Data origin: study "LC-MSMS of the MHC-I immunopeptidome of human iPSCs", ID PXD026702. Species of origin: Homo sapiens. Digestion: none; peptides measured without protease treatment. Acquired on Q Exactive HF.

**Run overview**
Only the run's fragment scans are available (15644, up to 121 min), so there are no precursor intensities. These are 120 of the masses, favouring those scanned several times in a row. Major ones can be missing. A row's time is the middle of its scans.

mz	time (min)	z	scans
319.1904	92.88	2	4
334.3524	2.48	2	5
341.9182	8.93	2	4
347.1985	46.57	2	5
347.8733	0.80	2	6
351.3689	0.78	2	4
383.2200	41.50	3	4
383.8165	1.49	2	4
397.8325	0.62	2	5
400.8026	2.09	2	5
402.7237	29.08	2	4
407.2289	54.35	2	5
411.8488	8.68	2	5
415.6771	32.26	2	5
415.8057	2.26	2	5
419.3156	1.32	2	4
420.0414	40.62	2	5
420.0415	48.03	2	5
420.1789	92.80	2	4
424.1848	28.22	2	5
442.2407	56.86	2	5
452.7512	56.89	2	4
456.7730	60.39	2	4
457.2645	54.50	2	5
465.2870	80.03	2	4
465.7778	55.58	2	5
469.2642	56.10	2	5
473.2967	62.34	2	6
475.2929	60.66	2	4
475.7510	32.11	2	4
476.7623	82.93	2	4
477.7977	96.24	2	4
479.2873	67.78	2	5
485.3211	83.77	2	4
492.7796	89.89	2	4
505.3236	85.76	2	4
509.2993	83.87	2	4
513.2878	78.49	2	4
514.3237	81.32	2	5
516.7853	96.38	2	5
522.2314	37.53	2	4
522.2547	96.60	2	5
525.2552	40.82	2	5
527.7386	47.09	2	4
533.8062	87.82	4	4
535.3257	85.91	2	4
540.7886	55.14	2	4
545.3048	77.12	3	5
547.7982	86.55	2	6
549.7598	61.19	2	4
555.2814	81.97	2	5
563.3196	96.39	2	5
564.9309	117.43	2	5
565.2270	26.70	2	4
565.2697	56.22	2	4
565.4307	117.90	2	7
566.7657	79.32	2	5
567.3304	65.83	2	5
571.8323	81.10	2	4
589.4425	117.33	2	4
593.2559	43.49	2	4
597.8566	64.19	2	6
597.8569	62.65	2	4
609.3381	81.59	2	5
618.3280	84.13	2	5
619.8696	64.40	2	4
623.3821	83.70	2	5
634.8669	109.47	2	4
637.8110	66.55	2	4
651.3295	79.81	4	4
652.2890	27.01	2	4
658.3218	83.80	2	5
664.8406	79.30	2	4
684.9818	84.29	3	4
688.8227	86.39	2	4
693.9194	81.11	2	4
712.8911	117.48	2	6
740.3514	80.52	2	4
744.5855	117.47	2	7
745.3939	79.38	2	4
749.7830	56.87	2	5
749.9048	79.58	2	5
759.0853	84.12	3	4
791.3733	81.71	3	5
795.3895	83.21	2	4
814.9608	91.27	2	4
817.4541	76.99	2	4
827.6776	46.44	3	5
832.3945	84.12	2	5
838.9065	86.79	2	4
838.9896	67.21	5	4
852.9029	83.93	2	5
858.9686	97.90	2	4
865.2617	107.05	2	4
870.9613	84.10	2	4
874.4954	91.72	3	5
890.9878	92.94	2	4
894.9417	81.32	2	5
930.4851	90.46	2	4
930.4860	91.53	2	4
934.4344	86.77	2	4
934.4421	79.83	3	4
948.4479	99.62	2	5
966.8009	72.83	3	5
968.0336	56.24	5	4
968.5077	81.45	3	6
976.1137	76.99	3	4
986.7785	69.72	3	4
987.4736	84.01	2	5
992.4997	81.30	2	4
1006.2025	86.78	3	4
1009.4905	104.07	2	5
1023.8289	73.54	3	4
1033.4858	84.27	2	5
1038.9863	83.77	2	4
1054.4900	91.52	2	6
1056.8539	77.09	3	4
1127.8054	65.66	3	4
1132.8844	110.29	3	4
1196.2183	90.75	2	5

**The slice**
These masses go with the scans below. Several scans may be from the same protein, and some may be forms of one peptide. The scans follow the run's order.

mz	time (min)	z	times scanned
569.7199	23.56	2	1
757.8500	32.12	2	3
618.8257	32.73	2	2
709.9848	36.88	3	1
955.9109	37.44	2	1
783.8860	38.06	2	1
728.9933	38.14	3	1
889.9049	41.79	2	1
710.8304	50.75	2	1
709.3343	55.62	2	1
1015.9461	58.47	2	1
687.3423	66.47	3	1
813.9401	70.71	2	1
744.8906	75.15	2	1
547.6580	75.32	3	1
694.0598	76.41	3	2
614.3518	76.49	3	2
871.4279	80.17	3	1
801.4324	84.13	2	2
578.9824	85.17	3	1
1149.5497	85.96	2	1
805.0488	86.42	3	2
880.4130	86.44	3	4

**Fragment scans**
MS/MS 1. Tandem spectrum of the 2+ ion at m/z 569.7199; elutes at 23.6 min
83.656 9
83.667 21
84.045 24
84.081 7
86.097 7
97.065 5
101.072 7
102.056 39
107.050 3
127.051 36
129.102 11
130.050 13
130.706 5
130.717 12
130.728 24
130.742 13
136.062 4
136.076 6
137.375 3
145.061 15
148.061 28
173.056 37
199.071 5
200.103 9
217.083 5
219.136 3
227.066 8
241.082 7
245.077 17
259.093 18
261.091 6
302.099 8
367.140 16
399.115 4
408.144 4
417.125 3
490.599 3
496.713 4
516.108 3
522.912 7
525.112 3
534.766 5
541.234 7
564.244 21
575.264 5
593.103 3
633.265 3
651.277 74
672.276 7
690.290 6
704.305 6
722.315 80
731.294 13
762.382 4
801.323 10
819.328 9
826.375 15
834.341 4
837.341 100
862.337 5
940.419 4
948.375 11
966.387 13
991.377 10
Possible identities: {"GDEDASRMEE": "99%"}
Peak assignments:
ion	m/z
y1	148.061
y3	408.144
y4	564.244
y5	651.277
y6	722.315
y7	837.341
y8	966.387
b2	173.056
b3	302.099
b4	417.125
b7	731.294
b8	862.337
b9	991.377
y1-H2O	130.050
y2-H2O	259.093
y5-H2O	633.265
y6-H2O	704.305
y7-H2O	819.328
y8-H2O	948.375
b4-H2O	399.115
a2	145.061
a8	834.341
int DE-CO	217.083
int DE-H2O	227.066
int DE	245.077
int ME	261.091
immonium E-H2O	84.045
immonium E	102.056

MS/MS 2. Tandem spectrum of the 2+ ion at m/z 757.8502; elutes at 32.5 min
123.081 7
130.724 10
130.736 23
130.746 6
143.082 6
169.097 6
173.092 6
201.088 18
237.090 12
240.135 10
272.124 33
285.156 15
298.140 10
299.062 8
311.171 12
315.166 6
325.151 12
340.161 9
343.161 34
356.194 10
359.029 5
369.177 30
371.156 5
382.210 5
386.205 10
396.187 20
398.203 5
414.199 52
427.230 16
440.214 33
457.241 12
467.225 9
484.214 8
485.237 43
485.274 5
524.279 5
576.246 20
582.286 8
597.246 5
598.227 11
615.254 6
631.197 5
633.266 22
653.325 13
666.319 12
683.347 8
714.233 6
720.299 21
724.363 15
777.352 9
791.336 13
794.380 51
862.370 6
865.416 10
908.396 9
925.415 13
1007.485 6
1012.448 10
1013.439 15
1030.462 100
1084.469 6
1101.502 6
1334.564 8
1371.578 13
Possible identities: {"AEAAAAPAAASGPNQMS": "99%"}
Peak assignments:
ion	m/z
y2	237.090
y5	576.246
y6	633.266
y7	720.299
y8	791.336
y9	862.370
y11	1030.462
y12	1101.502
b2	201.088
b3	272.124
b4	343.161
b5	414.199
b6	485.237
b7	582.286
b8	653.325
b9	724.363
y6-H2O	615.254
y11-H2O	1012.448
y11-NH3	1013.439
y12-NH3	1084.469
b4-H2O	325.151
b5-H2O	396.187
b6-H2O	467.225
a2	173.092
a4	315.166
a5	386.205
a6	457.241
int AA	143.082
int AP	169.097
int AAP	240.135
int AAAA	285.156
int AAAP	311.171
int PNQ	340.161
int PAAAS	398.203

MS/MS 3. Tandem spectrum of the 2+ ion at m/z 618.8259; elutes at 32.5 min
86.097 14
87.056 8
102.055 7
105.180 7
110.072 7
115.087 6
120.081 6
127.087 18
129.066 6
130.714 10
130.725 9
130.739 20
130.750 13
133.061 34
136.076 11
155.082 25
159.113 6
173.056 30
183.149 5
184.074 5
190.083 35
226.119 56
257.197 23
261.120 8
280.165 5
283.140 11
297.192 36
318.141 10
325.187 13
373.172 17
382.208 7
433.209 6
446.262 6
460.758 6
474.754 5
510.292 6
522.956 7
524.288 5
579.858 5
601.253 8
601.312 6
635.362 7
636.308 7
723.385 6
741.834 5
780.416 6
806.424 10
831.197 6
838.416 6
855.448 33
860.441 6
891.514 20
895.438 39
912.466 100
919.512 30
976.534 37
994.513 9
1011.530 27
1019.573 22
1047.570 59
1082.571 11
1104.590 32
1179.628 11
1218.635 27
Possible identities: {"GPAVGPRGNLGAGN": "99%"}
Peak assignments:
ion	m/z
y1	133.061
y2	190.083
y3	261.120
y4	318.141
y9	855.448
y10	912.466
y11	1011.530
y12	1082.571
y13	1179.628
b2	155.082
b3	226.119
b4	325.187
b5	382.208
b7	635.362
b9	806.424
b10	919.512
b11	976.534
b12	1047.570
b12++	524.288
b13	1104.590
y2-NH3	173.056
y9-NH3	838.416
y10-NH3	895.438
y11-NH3	994.513
a2	127.087
a4	297.192
a10	891.514
a12	1019.573
int GA	129.066
immonium L/I	86.097
immonium N	87.056

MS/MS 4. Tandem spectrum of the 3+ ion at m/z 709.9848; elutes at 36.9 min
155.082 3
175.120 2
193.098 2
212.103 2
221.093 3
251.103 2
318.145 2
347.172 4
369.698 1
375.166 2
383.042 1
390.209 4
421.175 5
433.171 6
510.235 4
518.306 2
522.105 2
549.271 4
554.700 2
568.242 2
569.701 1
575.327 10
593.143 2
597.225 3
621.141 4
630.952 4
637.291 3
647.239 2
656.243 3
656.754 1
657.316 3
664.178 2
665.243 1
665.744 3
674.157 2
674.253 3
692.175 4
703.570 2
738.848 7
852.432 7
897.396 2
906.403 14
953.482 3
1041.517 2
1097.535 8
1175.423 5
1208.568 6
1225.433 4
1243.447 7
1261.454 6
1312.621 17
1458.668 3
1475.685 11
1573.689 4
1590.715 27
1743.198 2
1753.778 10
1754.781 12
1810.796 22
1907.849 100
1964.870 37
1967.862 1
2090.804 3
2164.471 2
Possible identities: {"YGPGYDYSQGSTNYGKSQR": "99%"}
Peak assignments:
ion	m/z
y1	175.120
y3	390.209
y4	518.306
y5	575.327
y6++	369.698
y7	852.432
y8	953.482
y10	1097.535
y10++	549.271
y12	1312.621
y13	1475.685
y14	1590.715
y15	1753.778
y16	1810.796
y17	1907.849
y18	1964.870
b2	221.093
b3	318.145
b4	375.166
y11-NH3	1208.568
y13-NH3	1458.668
y14-NH3	1573.689
y16-NH3++	897.396
a2	193.098
a4	347.172
int GP	155.082
int GPG	212.103
int YS	251.103
int PGYD	433.171
y15 isotope	1754.781

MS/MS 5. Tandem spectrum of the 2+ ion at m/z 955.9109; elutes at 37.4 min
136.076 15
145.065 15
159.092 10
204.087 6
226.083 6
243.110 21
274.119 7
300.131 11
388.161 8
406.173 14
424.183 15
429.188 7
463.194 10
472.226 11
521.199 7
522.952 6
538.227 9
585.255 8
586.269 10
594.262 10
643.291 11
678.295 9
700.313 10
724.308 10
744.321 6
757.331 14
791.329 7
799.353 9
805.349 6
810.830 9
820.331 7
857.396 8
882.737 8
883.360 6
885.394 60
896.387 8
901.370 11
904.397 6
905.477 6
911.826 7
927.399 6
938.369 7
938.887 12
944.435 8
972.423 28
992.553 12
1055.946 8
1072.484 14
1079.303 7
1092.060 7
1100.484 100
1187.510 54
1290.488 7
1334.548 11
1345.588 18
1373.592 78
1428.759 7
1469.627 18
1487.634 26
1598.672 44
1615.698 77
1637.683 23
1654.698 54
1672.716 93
Possible identities: {"RGSGGGGGGGGQSQSWNQGYG": "99%"}
Peak assignments:
ion	m/z
y4	424.183
y5	538.227
y6	724.308
b6	472.226
b8	586.269
b9	643.291
b10	700.313
b11	757.331
b12	885.394
b13	972.423
b14	1100.484
b15	1187.510
b15++	594.262
b16	1373.592
b17	1487.634
b17++	744.321
b18	1615.698
b19	1672.716
y4-H2O	406.173
y5-NH3	521.199
b15-H2O++	585.255
b16-H2O++	678.295
b17-H2O	1469.627
b18-NH3	1598.672
b18-H2O++	799.353
b19-H2O	1654.698
a12	857.396
a13	944.435
a14	1072.484
int NQ	243.110
int SW	274.119
int NQG	300.131
int SWN	388.161
int WNQ	429.188
int NQGY	463.194
immonium Y	136.076
immonium W	159.092

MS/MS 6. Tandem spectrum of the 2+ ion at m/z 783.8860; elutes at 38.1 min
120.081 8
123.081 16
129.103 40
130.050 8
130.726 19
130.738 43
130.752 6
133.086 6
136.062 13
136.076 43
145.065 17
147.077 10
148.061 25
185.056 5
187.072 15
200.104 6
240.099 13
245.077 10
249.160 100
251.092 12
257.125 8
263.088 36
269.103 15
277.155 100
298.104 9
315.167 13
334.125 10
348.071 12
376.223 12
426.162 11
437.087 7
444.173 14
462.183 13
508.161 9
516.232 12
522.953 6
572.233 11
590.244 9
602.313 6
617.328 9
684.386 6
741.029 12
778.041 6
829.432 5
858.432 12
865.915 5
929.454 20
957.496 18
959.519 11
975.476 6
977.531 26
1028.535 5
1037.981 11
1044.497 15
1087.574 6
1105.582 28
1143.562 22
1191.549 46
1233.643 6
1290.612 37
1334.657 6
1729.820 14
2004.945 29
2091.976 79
Possible identities: {"IYVSEKGTVQQADE": "99%"}
Peak assignments:
ion	m/z
y1	148.061
y2	263.088
y3	334.125
y4	462.183
y5	590.244
y9	975.476
y11	1191.549
y12	1290.612
b2	277.155
b3	376.223
b9	977.531
b10	1105.582
b11	1233.643
b11++	617.328
y1-H2O	130.050
y2-H2O	245.077
y4-H2O	444.173
y5-H2O	572.233
b9-H2O	959.519
b10-H2O	1087.574
a2	249.160
int AD	187.072
int QA	200.104
int QQ	257.125
int EKG	315.167
immonium Y	136.076

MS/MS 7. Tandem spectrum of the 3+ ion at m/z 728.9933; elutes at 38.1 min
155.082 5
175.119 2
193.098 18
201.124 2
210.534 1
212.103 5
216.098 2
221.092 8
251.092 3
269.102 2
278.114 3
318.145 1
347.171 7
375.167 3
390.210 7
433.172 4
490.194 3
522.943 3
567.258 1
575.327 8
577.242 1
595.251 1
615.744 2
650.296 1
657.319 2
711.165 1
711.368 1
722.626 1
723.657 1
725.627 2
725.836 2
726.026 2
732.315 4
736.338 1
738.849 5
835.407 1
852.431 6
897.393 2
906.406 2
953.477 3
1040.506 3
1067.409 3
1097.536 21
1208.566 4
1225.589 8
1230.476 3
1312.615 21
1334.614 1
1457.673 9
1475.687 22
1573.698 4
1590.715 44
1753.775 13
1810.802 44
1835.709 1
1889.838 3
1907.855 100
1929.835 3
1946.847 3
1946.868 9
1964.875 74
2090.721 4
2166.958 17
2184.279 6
Against scan 4, this peptide measures about 57.03 Da heavier. Recurring here: that scan's y10, y12, y13, y14, y15, y16, y17 and y18. Moved by the same mass: that scan's b2 to 278.114 (b3 here), b3 to 375.167 (b4 here).
Possible identities: {"GYGPGYDYSQGSTNYGKSQR": "99%"}
Peak assignments:
ion	m/z
y1	175.119
y3	390.210
y5	575.327
y7	852.431
y8	953.477
y9	1040.506
y10	1097.536
y11	1225.589
y12	1312.615
y13	1475.687
y14	1590.715
y15	1753.775
y16	1810.802
y17	1907.855
y18	1964.875
b2	221.092
b3	278.114
b4	375.167
b6	595.251
y7-NH3	835.407
y11-NH3	1208.566
y13-H2O	1457.673
y14-NH3	1573.698
y16-NH3++	897.393
y17-H2O	1889.838
y18-H2O	1946.868
b6-H2O	577.242
a2	193.098
a4	347.171
a6	567.258
int GP	155.082
int GPG	212.103
int SQ	216.098
int YGP	318.145
int PGYD	433.172

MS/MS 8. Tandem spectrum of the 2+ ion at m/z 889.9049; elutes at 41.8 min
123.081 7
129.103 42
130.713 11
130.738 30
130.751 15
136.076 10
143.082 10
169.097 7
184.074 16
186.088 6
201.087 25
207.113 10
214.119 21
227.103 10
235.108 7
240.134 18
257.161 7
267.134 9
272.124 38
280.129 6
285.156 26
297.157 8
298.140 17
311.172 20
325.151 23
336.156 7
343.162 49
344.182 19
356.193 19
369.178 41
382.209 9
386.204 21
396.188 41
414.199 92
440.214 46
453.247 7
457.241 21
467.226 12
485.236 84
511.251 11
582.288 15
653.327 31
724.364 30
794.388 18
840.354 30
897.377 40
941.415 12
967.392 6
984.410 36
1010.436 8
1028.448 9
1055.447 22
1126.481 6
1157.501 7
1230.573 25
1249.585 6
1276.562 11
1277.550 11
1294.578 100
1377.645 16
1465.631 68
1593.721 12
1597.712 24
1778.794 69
Against scan 2, this peptide measures about 264.11 Da heavier. Shared peaks include that scan's b2, b3, b4, b5, b6, b7, b8 and b9. Shifted by that mass: that scan's y5 to 840.354 (y7 here), y6 to 897.377 (y8 here), y7 to 984.410 (y9 here), y8 to 1055.447 (y10 here), y9 to 1126.481 (y11 here).
Possible identities: {"AEAAAAPAAASGPNQM[+15.9949]SFT": "99%"}
Peak assignments:
ion	m/z
y2	267.134
y7	840.354
y8	897.377
y9	984.410
y10	1055.447
y11	1126.481
y13	1294.578
b2	201.087
b3	272.124
b4	343.162
b5	414.199
b6	485.236
b7	582.288
b8	653.327
b9	724.364
y3-H2O	336.156
y9-NH3	967.392
y13-CH4SO	1230.573
y13-H2O	1276.562
y13-NH3	1277.550
b4-H2O	325.151
b5-H2O	396.188
b6-H2O	467.226
a5	386.204
a6	457.241
p	1778.794
int AA	143.082
int AP	169.097
int SF-CO	207.113
int AAA	214.119
int SF	235.108
int AAP	240.134
int AAAA	285.156
int AAAP	311.172

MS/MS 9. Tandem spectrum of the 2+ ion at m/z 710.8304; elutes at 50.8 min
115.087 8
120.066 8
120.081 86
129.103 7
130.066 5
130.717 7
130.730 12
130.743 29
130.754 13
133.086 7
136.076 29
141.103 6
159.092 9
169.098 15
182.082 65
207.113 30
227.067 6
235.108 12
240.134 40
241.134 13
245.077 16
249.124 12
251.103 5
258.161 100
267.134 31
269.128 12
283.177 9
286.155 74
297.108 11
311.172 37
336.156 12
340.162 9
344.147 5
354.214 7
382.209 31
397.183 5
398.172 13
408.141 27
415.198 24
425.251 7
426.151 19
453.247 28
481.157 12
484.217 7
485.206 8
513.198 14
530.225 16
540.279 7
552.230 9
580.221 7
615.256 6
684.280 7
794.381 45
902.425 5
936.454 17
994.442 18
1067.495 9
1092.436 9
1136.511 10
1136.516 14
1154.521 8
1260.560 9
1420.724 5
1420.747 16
Possible identities: {"AAPAAASGPNQMSFT": "99%"}
Peak assignments:
ion	m/z
y1	120.066
y2	267.134
y4	485.206
b3	240.134
b4	311.172
b5	382.209
b6	453.247
b7	540.279
b11	936.454
b12	1067.495
b13	1154.521
y2-H2O	249.124
y3-H2O	336.156
y13-H2O	1260.560
b13-H2O	1136.516
a2	115.087
a4	283.177
a5	354.214
a6	425.251
int PNQ	340.162
int GPNQ	397.183
immonium F	120.081

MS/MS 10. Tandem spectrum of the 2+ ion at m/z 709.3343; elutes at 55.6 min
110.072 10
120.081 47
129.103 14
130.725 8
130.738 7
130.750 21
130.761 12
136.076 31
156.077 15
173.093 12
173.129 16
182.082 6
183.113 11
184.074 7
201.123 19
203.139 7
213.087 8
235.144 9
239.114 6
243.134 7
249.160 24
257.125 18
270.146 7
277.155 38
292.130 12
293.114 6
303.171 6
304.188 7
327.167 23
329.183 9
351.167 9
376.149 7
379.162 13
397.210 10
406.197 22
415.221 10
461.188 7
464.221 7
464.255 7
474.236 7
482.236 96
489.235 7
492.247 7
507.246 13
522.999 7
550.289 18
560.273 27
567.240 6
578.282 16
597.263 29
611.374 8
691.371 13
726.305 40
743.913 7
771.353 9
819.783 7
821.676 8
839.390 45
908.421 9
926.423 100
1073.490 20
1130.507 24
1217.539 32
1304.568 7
Possible identities: {"LSSGFSLEDPQTH": "99%"}
Peak assignments:
ion	m/z
y1	156.077
y2	257.125
y4	482.236
y5	597.263
y6	726.305
y7	839.390
y8	926.423
y9	1073.490
y10	1130.507
y11	1217.539
y12	1304.568
b2	201.123
b5	492.247
y2-H2O	239.114
y4-H2O	464.221
b2-H2O	183.113
b3-H2O	270.146
b4-H2O	327.167
b5-H2O	474.236
a2	173.129
int DP	213.087
int LE	243.134
int SGF	292.130
int SSGF	379.162
immonium H	110.072
immonium F	120.081

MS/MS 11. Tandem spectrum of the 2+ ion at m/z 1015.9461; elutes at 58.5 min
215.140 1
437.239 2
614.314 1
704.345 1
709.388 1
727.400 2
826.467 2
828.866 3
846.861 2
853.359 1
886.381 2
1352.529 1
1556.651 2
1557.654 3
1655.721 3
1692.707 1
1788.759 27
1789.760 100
Possible identities: {"EIPPLEGDEDASRMEEVD": "60%"}
Peak assignments:
ion	m/z
y12	1352.529
y16	1788.759
b4	437.239
y16-NH3++	886.381
a2	215.140

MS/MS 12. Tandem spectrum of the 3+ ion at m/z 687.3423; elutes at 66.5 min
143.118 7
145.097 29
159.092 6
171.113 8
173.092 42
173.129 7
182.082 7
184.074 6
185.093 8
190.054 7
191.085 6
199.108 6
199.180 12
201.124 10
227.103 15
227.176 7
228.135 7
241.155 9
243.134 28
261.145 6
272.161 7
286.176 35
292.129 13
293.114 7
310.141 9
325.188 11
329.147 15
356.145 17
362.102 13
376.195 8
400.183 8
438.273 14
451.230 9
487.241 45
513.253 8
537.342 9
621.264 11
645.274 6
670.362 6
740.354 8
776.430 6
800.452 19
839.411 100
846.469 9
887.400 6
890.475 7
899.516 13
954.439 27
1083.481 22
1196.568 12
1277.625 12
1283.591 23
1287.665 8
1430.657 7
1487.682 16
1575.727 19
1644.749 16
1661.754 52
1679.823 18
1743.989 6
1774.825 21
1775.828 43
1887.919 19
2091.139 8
Possible identities: {"TALLSSGFSLEDPQTHSNR": "99%"}
Peak assignments:
ion	m/z
y3	376.195
y4	513.253
y7	839.411
y8	954.439
y9	1083.481
y10	1196.568
y11	1283.591
y12	1430.657
y13	1487.682
y15	1661.754
y16	1774.825
y17	1887.919
b2	173.092
b3	286.176
a2	145.097
int LS-CO	173.129
int LL-CO	199.180
int LS	201.124
int LL	227.176
int LE	243.134
int SGF	292.129
y16 isotope	1775.828

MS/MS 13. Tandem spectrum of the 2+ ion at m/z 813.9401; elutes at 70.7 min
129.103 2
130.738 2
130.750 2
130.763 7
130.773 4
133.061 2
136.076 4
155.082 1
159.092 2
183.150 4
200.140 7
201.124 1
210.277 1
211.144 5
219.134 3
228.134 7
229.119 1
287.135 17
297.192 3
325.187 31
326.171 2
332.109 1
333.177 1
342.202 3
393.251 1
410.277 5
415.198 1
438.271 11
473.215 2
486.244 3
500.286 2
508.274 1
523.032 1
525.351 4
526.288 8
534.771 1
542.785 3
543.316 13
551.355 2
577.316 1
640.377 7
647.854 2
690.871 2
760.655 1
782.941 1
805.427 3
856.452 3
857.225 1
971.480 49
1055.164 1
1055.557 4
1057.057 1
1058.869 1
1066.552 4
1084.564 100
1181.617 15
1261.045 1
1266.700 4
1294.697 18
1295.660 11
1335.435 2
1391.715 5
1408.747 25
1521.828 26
Possible identities: {"IRGVVDSEDLPLNIS": "85%", "IRGVVDSEDIPLNLS": "15%"}
Peak assignments (top candidate):
ion	m/z
y2	219.134
y3	333.177
y5	543.316
b5	525.351
b6	640.377
b8	856.452
b9	971.480
b9++	486.244
b10	1084.564
b10++	542.785
b11	1181.617
b12	1294.697
b12++	647.854
b13	1408.747
b14	1521.828
y2-H2O	201.124
y5-NH3	526.288
b10-H2O	1066.552
b13-NH3	1391.715
a12	1266.700
p-NH3++	805.427
int LP-CO	183.150
int LN-CO	200.140
int LP	211.144
int LN	228.134
int DL	229.119
int PLN	325.187
int DLP	326.171
int DSE	332.109
int LPLN	438.271

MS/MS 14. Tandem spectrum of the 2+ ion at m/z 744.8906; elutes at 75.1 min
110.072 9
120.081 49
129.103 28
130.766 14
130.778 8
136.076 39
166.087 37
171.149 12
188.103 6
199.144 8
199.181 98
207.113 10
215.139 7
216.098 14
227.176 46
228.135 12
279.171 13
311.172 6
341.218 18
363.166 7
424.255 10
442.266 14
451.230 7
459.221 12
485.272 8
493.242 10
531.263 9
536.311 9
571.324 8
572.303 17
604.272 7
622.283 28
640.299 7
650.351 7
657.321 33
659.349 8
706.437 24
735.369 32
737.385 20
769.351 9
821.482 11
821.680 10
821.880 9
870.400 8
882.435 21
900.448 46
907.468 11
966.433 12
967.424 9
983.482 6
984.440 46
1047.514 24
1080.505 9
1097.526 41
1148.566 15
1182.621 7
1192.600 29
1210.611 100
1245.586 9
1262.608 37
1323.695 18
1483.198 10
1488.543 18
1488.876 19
Possible identities: {"IINTFYSNKEIF": "99%"}
Peak assignments:
ion	m/z
y1	166.087
y2	279.171
y4	536.311
y5	650.351
y6	737.385
y7	900.448
y8	1047.514
y9	1148.566
y10	1262.608
b2	227.176
b3	341.218
b4	442.266
b10	1210.611
b11	1323.695
y7-H2O	882.435
y10-NH3	1245.586
b4-H2O	424.255
b5-H2O	571.324
b5-NH3	572.303
b6-NH3	735.369
b10-H2O	1192.600
a2	199.181
a10	1182.621
int NT-CO	188.103
int NT	216.098
int IN	228.135
int NTF	363.166
int SNKE	459.221
int NKEI	485.272
int YSNK	493.242
immonium F	120.081
immonium Y	136.076

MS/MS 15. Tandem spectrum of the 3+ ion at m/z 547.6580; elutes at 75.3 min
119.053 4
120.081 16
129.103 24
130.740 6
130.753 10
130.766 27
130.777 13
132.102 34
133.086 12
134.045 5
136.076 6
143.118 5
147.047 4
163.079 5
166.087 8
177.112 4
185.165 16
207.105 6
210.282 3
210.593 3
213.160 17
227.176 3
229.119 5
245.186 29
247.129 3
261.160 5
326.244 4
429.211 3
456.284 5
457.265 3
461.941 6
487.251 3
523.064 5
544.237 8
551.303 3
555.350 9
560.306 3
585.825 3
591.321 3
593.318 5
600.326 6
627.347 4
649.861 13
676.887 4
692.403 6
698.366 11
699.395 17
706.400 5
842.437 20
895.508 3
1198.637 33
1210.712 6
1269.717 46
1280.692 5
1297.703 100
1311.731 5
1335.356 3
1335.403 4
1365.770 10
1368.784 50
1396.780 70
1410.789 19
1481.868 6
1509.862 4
Possible identities: {"ADKNDKAVKDLVVLL": "99%"}
Peak assignments:
ion	m/z
y1	132.102
y2	245.186
b4	429.211
b5	544.237
b8	842.437
b11	1198.637
b12	1297.703
b13	1396.780
b14	1509.862
y2-H2O	227.176
y3-H2O	326.244
b12-NH3	1280.692
a12	1269.717
a13	1368.784
a14	1481.868
int VKDL	456.284

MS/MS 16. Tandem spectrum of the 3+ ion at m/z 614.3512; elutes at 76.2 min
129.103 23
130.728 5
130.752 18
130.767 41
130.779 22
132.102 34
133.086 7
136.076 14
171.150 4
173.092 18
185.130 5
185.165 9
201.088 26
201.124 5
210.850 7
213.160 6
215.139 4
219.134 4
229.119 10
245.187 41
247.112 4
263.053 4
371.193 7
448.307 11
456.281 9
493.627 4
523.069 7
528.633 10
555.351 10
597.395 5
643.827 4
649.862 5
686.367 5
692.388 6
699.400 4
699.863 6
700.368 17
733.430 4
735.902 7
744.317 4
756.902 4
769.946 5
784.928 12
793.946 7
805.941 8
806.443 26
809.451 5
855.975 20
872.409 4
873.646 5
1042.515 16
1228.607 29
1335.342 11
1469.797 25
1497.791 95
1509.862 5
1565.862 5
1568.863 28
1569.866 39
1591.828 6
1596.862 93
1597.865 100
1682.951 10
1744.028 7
Relative to scan 15, the neutral mass is about 200.08 Da heavier. Shared peaks include that scan's y1 and y2. Shifted by that mass: that scan's b5 to 744.317 (b7 here), b8 to 1042.515 (b10 here), b12 to 1497.791 (b14 here), b13 to 1596.862 (b15 here).
Possible identities: {"AEADKNDKAVKDLVVLL": "99%"}
Peak assignments:
ion	m/z
y1	132.102
y2	245.187
b2	201.088
b7	744.317
b8	872.409
b10	1042.515
b13++	699.863
b14	1497.791
b15	1596.862
a2	173.092
a14	1469.797
a15	1568.863
int VKDL	456.281
a15 isotope	1569.866
b15 isotope	1597.865

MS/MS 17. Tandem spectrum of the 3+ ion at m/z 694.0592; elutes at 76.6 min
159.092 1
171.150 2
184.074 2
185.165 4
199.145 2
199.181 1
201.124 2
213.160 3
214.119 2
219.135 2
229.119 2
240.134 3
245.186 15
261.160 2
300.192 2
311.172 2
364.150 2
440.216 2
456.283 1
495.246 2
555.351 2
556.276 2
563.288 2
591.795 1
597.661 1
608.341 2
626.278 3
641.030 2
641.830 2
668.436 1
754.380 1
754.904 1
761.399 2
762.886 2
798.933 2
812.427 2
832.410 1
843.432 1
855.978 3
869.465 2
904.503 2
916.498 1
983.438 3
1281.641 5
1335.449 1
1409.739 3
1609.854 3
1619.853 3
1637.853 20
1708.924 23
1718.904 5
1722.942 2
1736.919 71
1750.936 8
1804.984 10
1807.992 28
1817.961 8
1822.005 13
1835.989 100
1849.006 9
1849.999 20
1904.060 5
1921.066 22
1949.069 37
Against scan 16, this peptide measures about 239.12 Da heavier. The peaks in common include that scan's y2. Moved by the same mass: scan 16's b2 to 440.216 (b4 here), b7 to 983.438 (b9 here), b10 to 1281.641 (b12 here), b14 to 1736.919 (b16 here), b15 to 1835.989 (b17 here).
Possible identities: {"[-17.0265]-QKAEADKNDKAVKDLVVLL": "99%"}
Peak assignments:
ion	m/z
y2	245.186
b2	240.134
b3	311.172
b4	440.216
b6	626.278
b7	754.380
b9	983.438
b10++	556.276
b11++	591.795
b12	1281.641
b13	1409.739
b14++	762.886
b15	1637.853
b16	1736.919
b17	1835.989
b18	1949.069
b15-H2O	1619.853
b16-H2O	1718.904
b17-H2O	1817.961
a15	1609.854
a16	1708.924
a17	1807.992
a18	1921.066
int VV-CO	171.150
int LV-CO	185.165
int VV	199.145
int DL-CO	201.124
int LV	213.160
int DL	229.119
int VKDL	456.283

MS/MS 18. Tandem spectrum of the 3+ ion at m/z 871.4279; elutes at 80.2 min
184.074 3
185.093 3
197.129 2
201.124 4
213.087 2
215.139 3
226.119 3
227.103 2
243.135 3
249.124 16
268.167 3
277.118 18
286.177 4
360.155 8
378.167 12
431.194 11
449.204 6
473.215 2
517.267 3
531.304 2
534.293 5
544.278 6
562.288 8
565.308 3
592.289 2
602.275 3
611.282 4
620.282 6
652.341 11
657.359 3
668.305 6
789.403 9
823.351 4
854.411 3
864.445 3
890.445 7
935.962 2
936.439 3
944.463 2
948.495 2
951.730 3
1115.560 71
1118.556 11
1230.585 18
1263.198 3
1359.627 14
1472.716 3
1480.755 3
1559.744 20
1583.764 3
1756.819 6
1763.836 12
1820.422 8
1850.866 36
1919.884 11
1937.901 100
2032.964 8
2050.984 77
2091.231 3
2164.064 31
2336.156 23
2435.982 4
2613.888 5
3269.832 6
Possible identities: {"FETALLSSGFSLEDPQTHSNRIY": "99%"}
Peak assignments:
ion	m/z
y4	565.308
y5	652.341
y6	789.403
y7	890.445
y9	1115.560
y10	1230.585
y11	1359.627
y12	1472.716
y13	1559.744
y15	1763.836
y16	1850.866
y17	1937.901
y18	2050.984
y19	2164.064
y21	2336.156
b2	277.118
b3	378.167
b4	449.204
b5	562.288
y17-H2O	1919.884
y18-H2O	2032.964
b3-H2O	360.155
b4-H2O	431.194
b5-H2O	544.278
b6-H2O	657.359
a2	249.124
a5	534.293
int DP-CO	185.093
int LS	201.124
int DP	213.087
int LE-CO	215.139
int PQ	226.119
int LE	243.135
int TAL-H2O	268.167
int TAL	286.177

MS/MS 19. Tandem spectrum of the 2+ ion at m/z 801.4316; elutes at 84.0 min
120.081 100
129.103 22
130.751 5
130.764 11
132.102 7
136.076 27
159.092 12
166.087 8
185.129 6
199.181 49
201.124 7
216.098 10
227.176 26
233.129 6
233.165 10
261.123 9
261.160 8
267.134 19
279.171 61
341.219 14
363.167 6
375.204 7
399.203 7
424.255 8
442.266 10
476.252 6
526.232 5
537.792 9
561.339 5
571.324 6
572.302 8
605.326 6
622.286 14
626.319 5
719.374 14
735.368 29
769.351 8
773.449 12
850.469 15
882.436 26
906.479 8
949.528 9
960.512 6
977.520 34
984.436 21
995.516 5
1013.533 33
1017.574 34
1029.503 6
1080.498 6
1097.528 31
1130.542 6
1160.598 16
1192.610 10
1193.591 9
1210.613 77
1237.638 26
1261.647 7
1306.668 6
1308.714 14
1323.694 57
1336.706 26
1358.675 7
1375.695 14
Against scan 14, the neutral mass is about 113.08 Da heavier. Shared peaks include that scan's b2, b3, b4, b10 and b11. Shifted by that mass: that scan's y1 to 279.171 (y2 here), y6 to 850.469 (y7 here), y7 to 1013.533 (y8 here), y8 to 1160.598 (y9 here), y9 to 1261.647 (y10 here).
Possible identities: {"IINTFYSNKEIFL": "99%"}
Peak assignments:
ion	m/z
y1	132.102
y2	279.171
y7	850.469
y8	1013.533
y9	1160.598
y10	1261.647
y11	1375.695
b2	227.176
b3	341.219
b4	442.266
b10	1210.613
b11	1323.694
y2-H2O	261.160
y8-H2O	995.516
y11-NH3	1358.675
b4-H2O	424.255
b5-H2O	571.324
b6-NH3	735.368
b10-H2O	1192.610
b10-NH3	1193.591
b11-NH3	1306.668
a2	199.181
int NT	216.098
int NTF	363.167
int INTF	476.252
int NTFY	526.232
immonium F	120.081
immonium Y	136.076

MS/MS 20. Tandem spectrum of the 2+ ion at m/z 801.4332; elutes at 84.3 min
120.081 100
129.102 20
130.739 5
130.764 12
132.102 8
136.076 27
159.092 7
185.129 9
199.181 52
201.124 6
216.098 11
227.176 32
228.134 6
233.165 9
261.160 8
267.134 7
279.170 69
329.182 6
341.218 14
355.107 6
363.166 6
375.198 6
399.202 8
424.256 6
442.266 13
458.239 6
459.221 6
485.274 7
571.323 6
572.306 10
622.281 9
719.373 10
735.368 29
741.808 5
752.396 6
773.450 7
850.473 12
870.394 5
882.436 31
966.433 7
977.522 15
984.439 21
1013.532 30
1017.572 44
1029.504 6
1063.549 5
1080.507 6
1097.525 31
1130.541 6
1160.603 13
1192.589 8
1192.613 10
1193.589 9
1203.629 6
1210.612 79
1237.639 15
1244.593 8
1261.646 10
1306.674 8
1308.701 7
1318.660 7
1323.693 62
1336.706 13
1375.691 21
The same precursor as scan 19 and at about the same time. Shared peaks include scan 19's b11, y1, y2, y7, y8, y9, y10 and y11.
Possible identities: {"IINTFYSNKEIFL": "99%"}
Peak assignments:
ion	m/z
y1	132.102
y2	279.170
y7	850.473
y8	1013.532
y9	1160.603
y10	1261.646
y11	1375.691
b2	227.176
b3	341.218
b4	442.266
b6	752.396
b10	1210.612
b11	1323.693
y2-H2O	261.160
b4-H2O	424.256
b5-H2O	571.323
b5-NH3	572.306
b6-NH3	735.368
b9-H2O	1063.549
b10-NH3	1193.589
b11-NH3	1306.674
a2	199.181
int NT	216.098
int IN	228.134
int INT	329.182
int NTF	363.166
int SNKE	459.221
int NKEI	485.274
immonium F	120.081
immonium Y	136.076

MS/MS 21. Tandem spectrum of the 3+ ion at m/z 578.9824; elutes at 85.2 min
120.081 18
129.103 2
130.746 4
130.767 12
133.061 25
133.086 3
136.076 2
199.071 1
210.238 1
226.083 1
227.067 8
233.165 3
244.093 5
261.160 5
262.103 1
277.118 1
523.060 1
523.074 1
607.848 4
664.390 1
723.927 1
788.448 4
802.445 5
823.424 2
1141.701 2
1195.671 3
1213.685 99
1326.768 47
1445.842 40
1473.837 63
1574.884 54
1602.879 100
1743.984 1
Possible identities: {"LFIPRRAPFDLFEN": "90%"}
Peak assignments:
ion	m/z
y1	133.061
y2	262.103
b2	261.160
b10	1213.685
b11	1326.768
b12	1473.837
b13	1602.879
y2-H2O	244.093
b10-H2O	1195.671
a2	233.165
a12	1445.842
a13	1574.884
int FE	277.118
immonium F	120.081

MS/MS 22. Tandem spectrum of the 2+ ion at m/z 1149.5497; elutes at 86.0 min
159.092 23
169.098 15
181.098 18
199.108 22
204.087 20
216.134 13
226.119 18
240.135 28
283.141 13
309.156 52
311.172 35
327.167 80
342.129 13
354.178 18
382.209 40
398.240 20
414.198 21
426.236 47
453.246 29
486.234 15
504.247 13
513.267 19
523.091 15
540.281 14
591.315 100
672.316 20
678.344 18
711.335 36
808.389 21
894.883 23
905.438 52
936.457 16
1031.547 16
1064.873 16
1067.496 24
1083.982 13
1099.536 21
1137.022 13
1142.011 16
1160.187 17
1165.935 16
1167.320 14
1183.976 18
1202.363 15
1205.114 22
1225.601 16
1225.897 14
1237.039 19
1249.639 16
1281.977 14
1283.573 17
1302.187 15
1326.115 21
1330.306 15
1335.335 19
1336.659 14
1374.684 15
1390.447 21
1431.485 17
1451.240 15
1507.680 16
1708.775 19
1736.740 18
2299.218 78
Against scan 9, the neutral mass is about 877.44 Da heavier. Recurring here: scan 9's b3, b4, b5, b6, b7, b11 and b12.
Possible identities: {"AAPAAASGPNQMSFTFASPTQVF": "90%"}
Peak assignments:
ion	m/z
y5	591.315
y6	678.344
b3	240.135
b4	311.172
b5	382.209
b6	453.246
b7	540.281
b10	808.389
b11	936.457
b12	1067.496
int PTQ-H2O	309.156
int PTQ	327.167
int SPTQ	414.198
int PTQV	426.236

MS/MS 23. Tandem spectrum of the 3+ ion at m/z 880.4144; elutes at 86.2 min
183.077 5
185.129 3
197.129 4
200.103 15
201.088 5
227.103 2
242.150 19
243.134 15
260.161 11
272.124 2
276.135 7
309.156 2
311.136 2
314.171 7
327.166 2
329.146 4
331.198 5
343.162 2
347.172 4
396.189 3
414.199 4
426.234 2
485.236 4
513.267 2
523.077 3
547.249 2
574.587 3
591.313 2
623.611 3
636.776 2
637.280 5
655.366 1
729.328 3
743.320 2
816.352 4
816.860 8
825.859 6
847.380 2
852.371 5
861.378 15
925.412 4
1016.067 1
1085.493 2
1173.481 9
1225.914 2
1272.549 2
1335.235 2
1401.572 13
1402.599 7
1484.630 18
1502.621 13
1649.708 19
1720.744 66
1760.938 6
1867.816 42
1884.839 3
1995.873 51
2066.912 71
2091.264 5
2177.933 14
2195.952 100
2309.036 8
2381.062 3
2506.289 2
Possible identities: {"PEEVHHGEEEVETFAFQAEIAQL": "90%", "EPEVHHGEEEVETFAFQAEIAQL": "10%"}
Peak assignments (top candidate):
ion	m/z
y2	260.161
y3	331.198
b2	227.103
b6	729.328
b10	1173.481
b11	1272.549
b11++	636.776
b14	1649.708
b15	1720.744
b16	1867.816
b17	1995.873
b18	2066.912
b19	2195.952
b20	2309.036
y2-H2O	242.150
y2-NH3	243.134
y3-NH3	314.171
b13-H2O	1484.630
b14-H2O++	816.352
b16-H2O++	925.412
b19-H2O	2177.933
int AE-H2O	183.077
int IA	185.129
int QA	200.103
int AE	201.088
int FQ	276.135
int QAE-H2O	311.136
int QAE	329.146
int AFQ	347.172
b14-H2O++ isotope	816.860

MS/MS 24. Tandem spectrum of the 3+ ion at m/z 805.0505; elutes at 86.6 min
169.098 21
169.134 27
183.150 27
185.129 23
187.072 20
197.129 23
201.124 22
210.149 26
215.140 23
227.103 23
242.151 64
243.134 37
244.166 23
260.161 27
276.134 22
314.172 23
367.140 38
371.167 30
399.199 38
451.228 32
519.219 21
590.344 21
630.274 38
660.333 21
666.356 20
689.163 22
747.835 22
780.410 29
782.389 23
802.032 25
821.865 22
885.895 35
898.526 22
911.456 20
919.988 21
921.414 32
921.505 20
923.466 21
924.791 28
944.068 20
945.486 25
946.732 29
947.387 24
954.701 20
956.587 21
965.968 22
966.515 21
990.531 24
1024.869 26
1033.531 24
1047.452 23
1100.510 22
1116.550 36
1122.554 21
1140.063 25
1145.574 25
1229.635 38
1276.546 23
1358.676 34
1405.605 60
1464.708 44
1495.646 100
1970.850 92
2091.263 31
Possible identities: {"EVHHGEEEVETFAFQAEIAQL": "90%"}
Peak assignments:
ion	m/z
y2	260.161
y9	990.531
b8	947.387
b11	1276.546
b13++	747.835
y2-H2O	242.151
y2-NH3	243.134
y3-NH3	314.172
b12-H2O	1405.605
a2	201.124

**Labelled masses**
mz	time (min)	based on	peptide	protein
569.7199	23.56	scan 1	GDEDASRMEE	HSP90AB1 (or a close relative)
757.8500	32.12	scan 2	AEAAAAPAAASGPNQMS	ATP5F1D
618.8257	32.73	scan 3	GPAVGPRGNLGAGN	MATR3
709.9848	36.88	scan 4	YGPGYDYSQGSTNYGKSQR	HNRNPAB
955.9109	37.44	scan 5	RGSGGGGGGGGQSQSWNQGYG	HNRNPAB
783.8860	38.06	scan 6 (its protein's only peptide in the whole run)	IYVSEKGTVQQADE	RPL9 (rests on one peptide)
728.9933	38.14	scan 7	GYGPGYDYSQGSTNYGKSQR	HNRNPAB
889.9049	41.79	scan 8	AEAAAAPAAASGPNQM[+15.9949]SFT	ATP5F1D
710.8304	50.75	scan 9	AAPAAASGPNQMSFT	ATP5F1D
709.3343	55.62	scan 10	LSSGFSLEDPQTH	HSP90AB1 (or a close relative)
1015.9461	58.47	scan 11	EIPPLEGDEDASRMEEVD (uncertain)	HSP90AB1 (or a close relative), if the peptide is right
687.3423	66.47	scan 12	TALLSSGFSLEDPQTHSNR	HSP90AB1
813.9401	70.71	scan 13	IRGVVDSEDLPLNIS	HSP90AB1 (or a close relative)
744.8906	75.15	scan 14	IINTFYSNKEIF	HSP90AB1 (or a close relative)
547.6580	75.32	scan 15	ADKNDKAVKDLVVLL	HSP90AB1 (or a close relative)
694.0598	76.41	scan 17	[-17.0265]-QKAEADKNDKAVKDLVVLL	HSP90AB1 (or a close relative)
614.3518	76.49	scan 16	AEADKNDKAVKDLVVLL	HSP90AB1 (or a close relative)
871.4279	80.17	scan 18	FETALLSSGFSLEDPQTHSNRIY	HSP90AB1
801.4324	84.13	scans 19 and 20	IINTFYSNKEIFL	HSP90AB1 (or a close relative)
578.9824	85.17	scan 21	LFIPRRAPFDLFEN	HSP90AB1
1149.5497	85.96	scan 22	AAPAAASGPNQMSFTFASPTQVF	ATP5F1D
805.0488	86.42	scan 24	EVHHGEEEVETFAFQAEIAQL	HSP90AB1 (or a close relative)
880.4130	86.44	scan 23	PEEVHHGEEEVETFAFQAEIAQL	HSP90AB1 (or a close relative)

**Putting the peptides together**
- Scans 1, 10, 12, 13, 14, 15, 16, 17, 18, 19, 20, 21, 23 and 24: 13 peptides of Heat shock protein HSP 90-beta (HSP90AB1, P08238). These scans cover residues 2-24, 28-40, 333-346, 377-391, 640-681 and 713-722 of its 724 residues. 10 of the peptides could also come from a close relative. Scan 11 may belong here too.
- Scans 2, 8, 9 and 22: 4 peptides of ATP synthase F(1) complex subunit delta, mitochondrial (ATP5F1D, P30049). These scans cover residues 23-49 of its 168 residues.
- Scans 4, 5 and 7: 3 peptides of Heterogeneous nuclear ribonucleoprotein A/B (HNRNPAB, Q99729). These scans cover residues 253-273 and 302-321 of its 332 residues.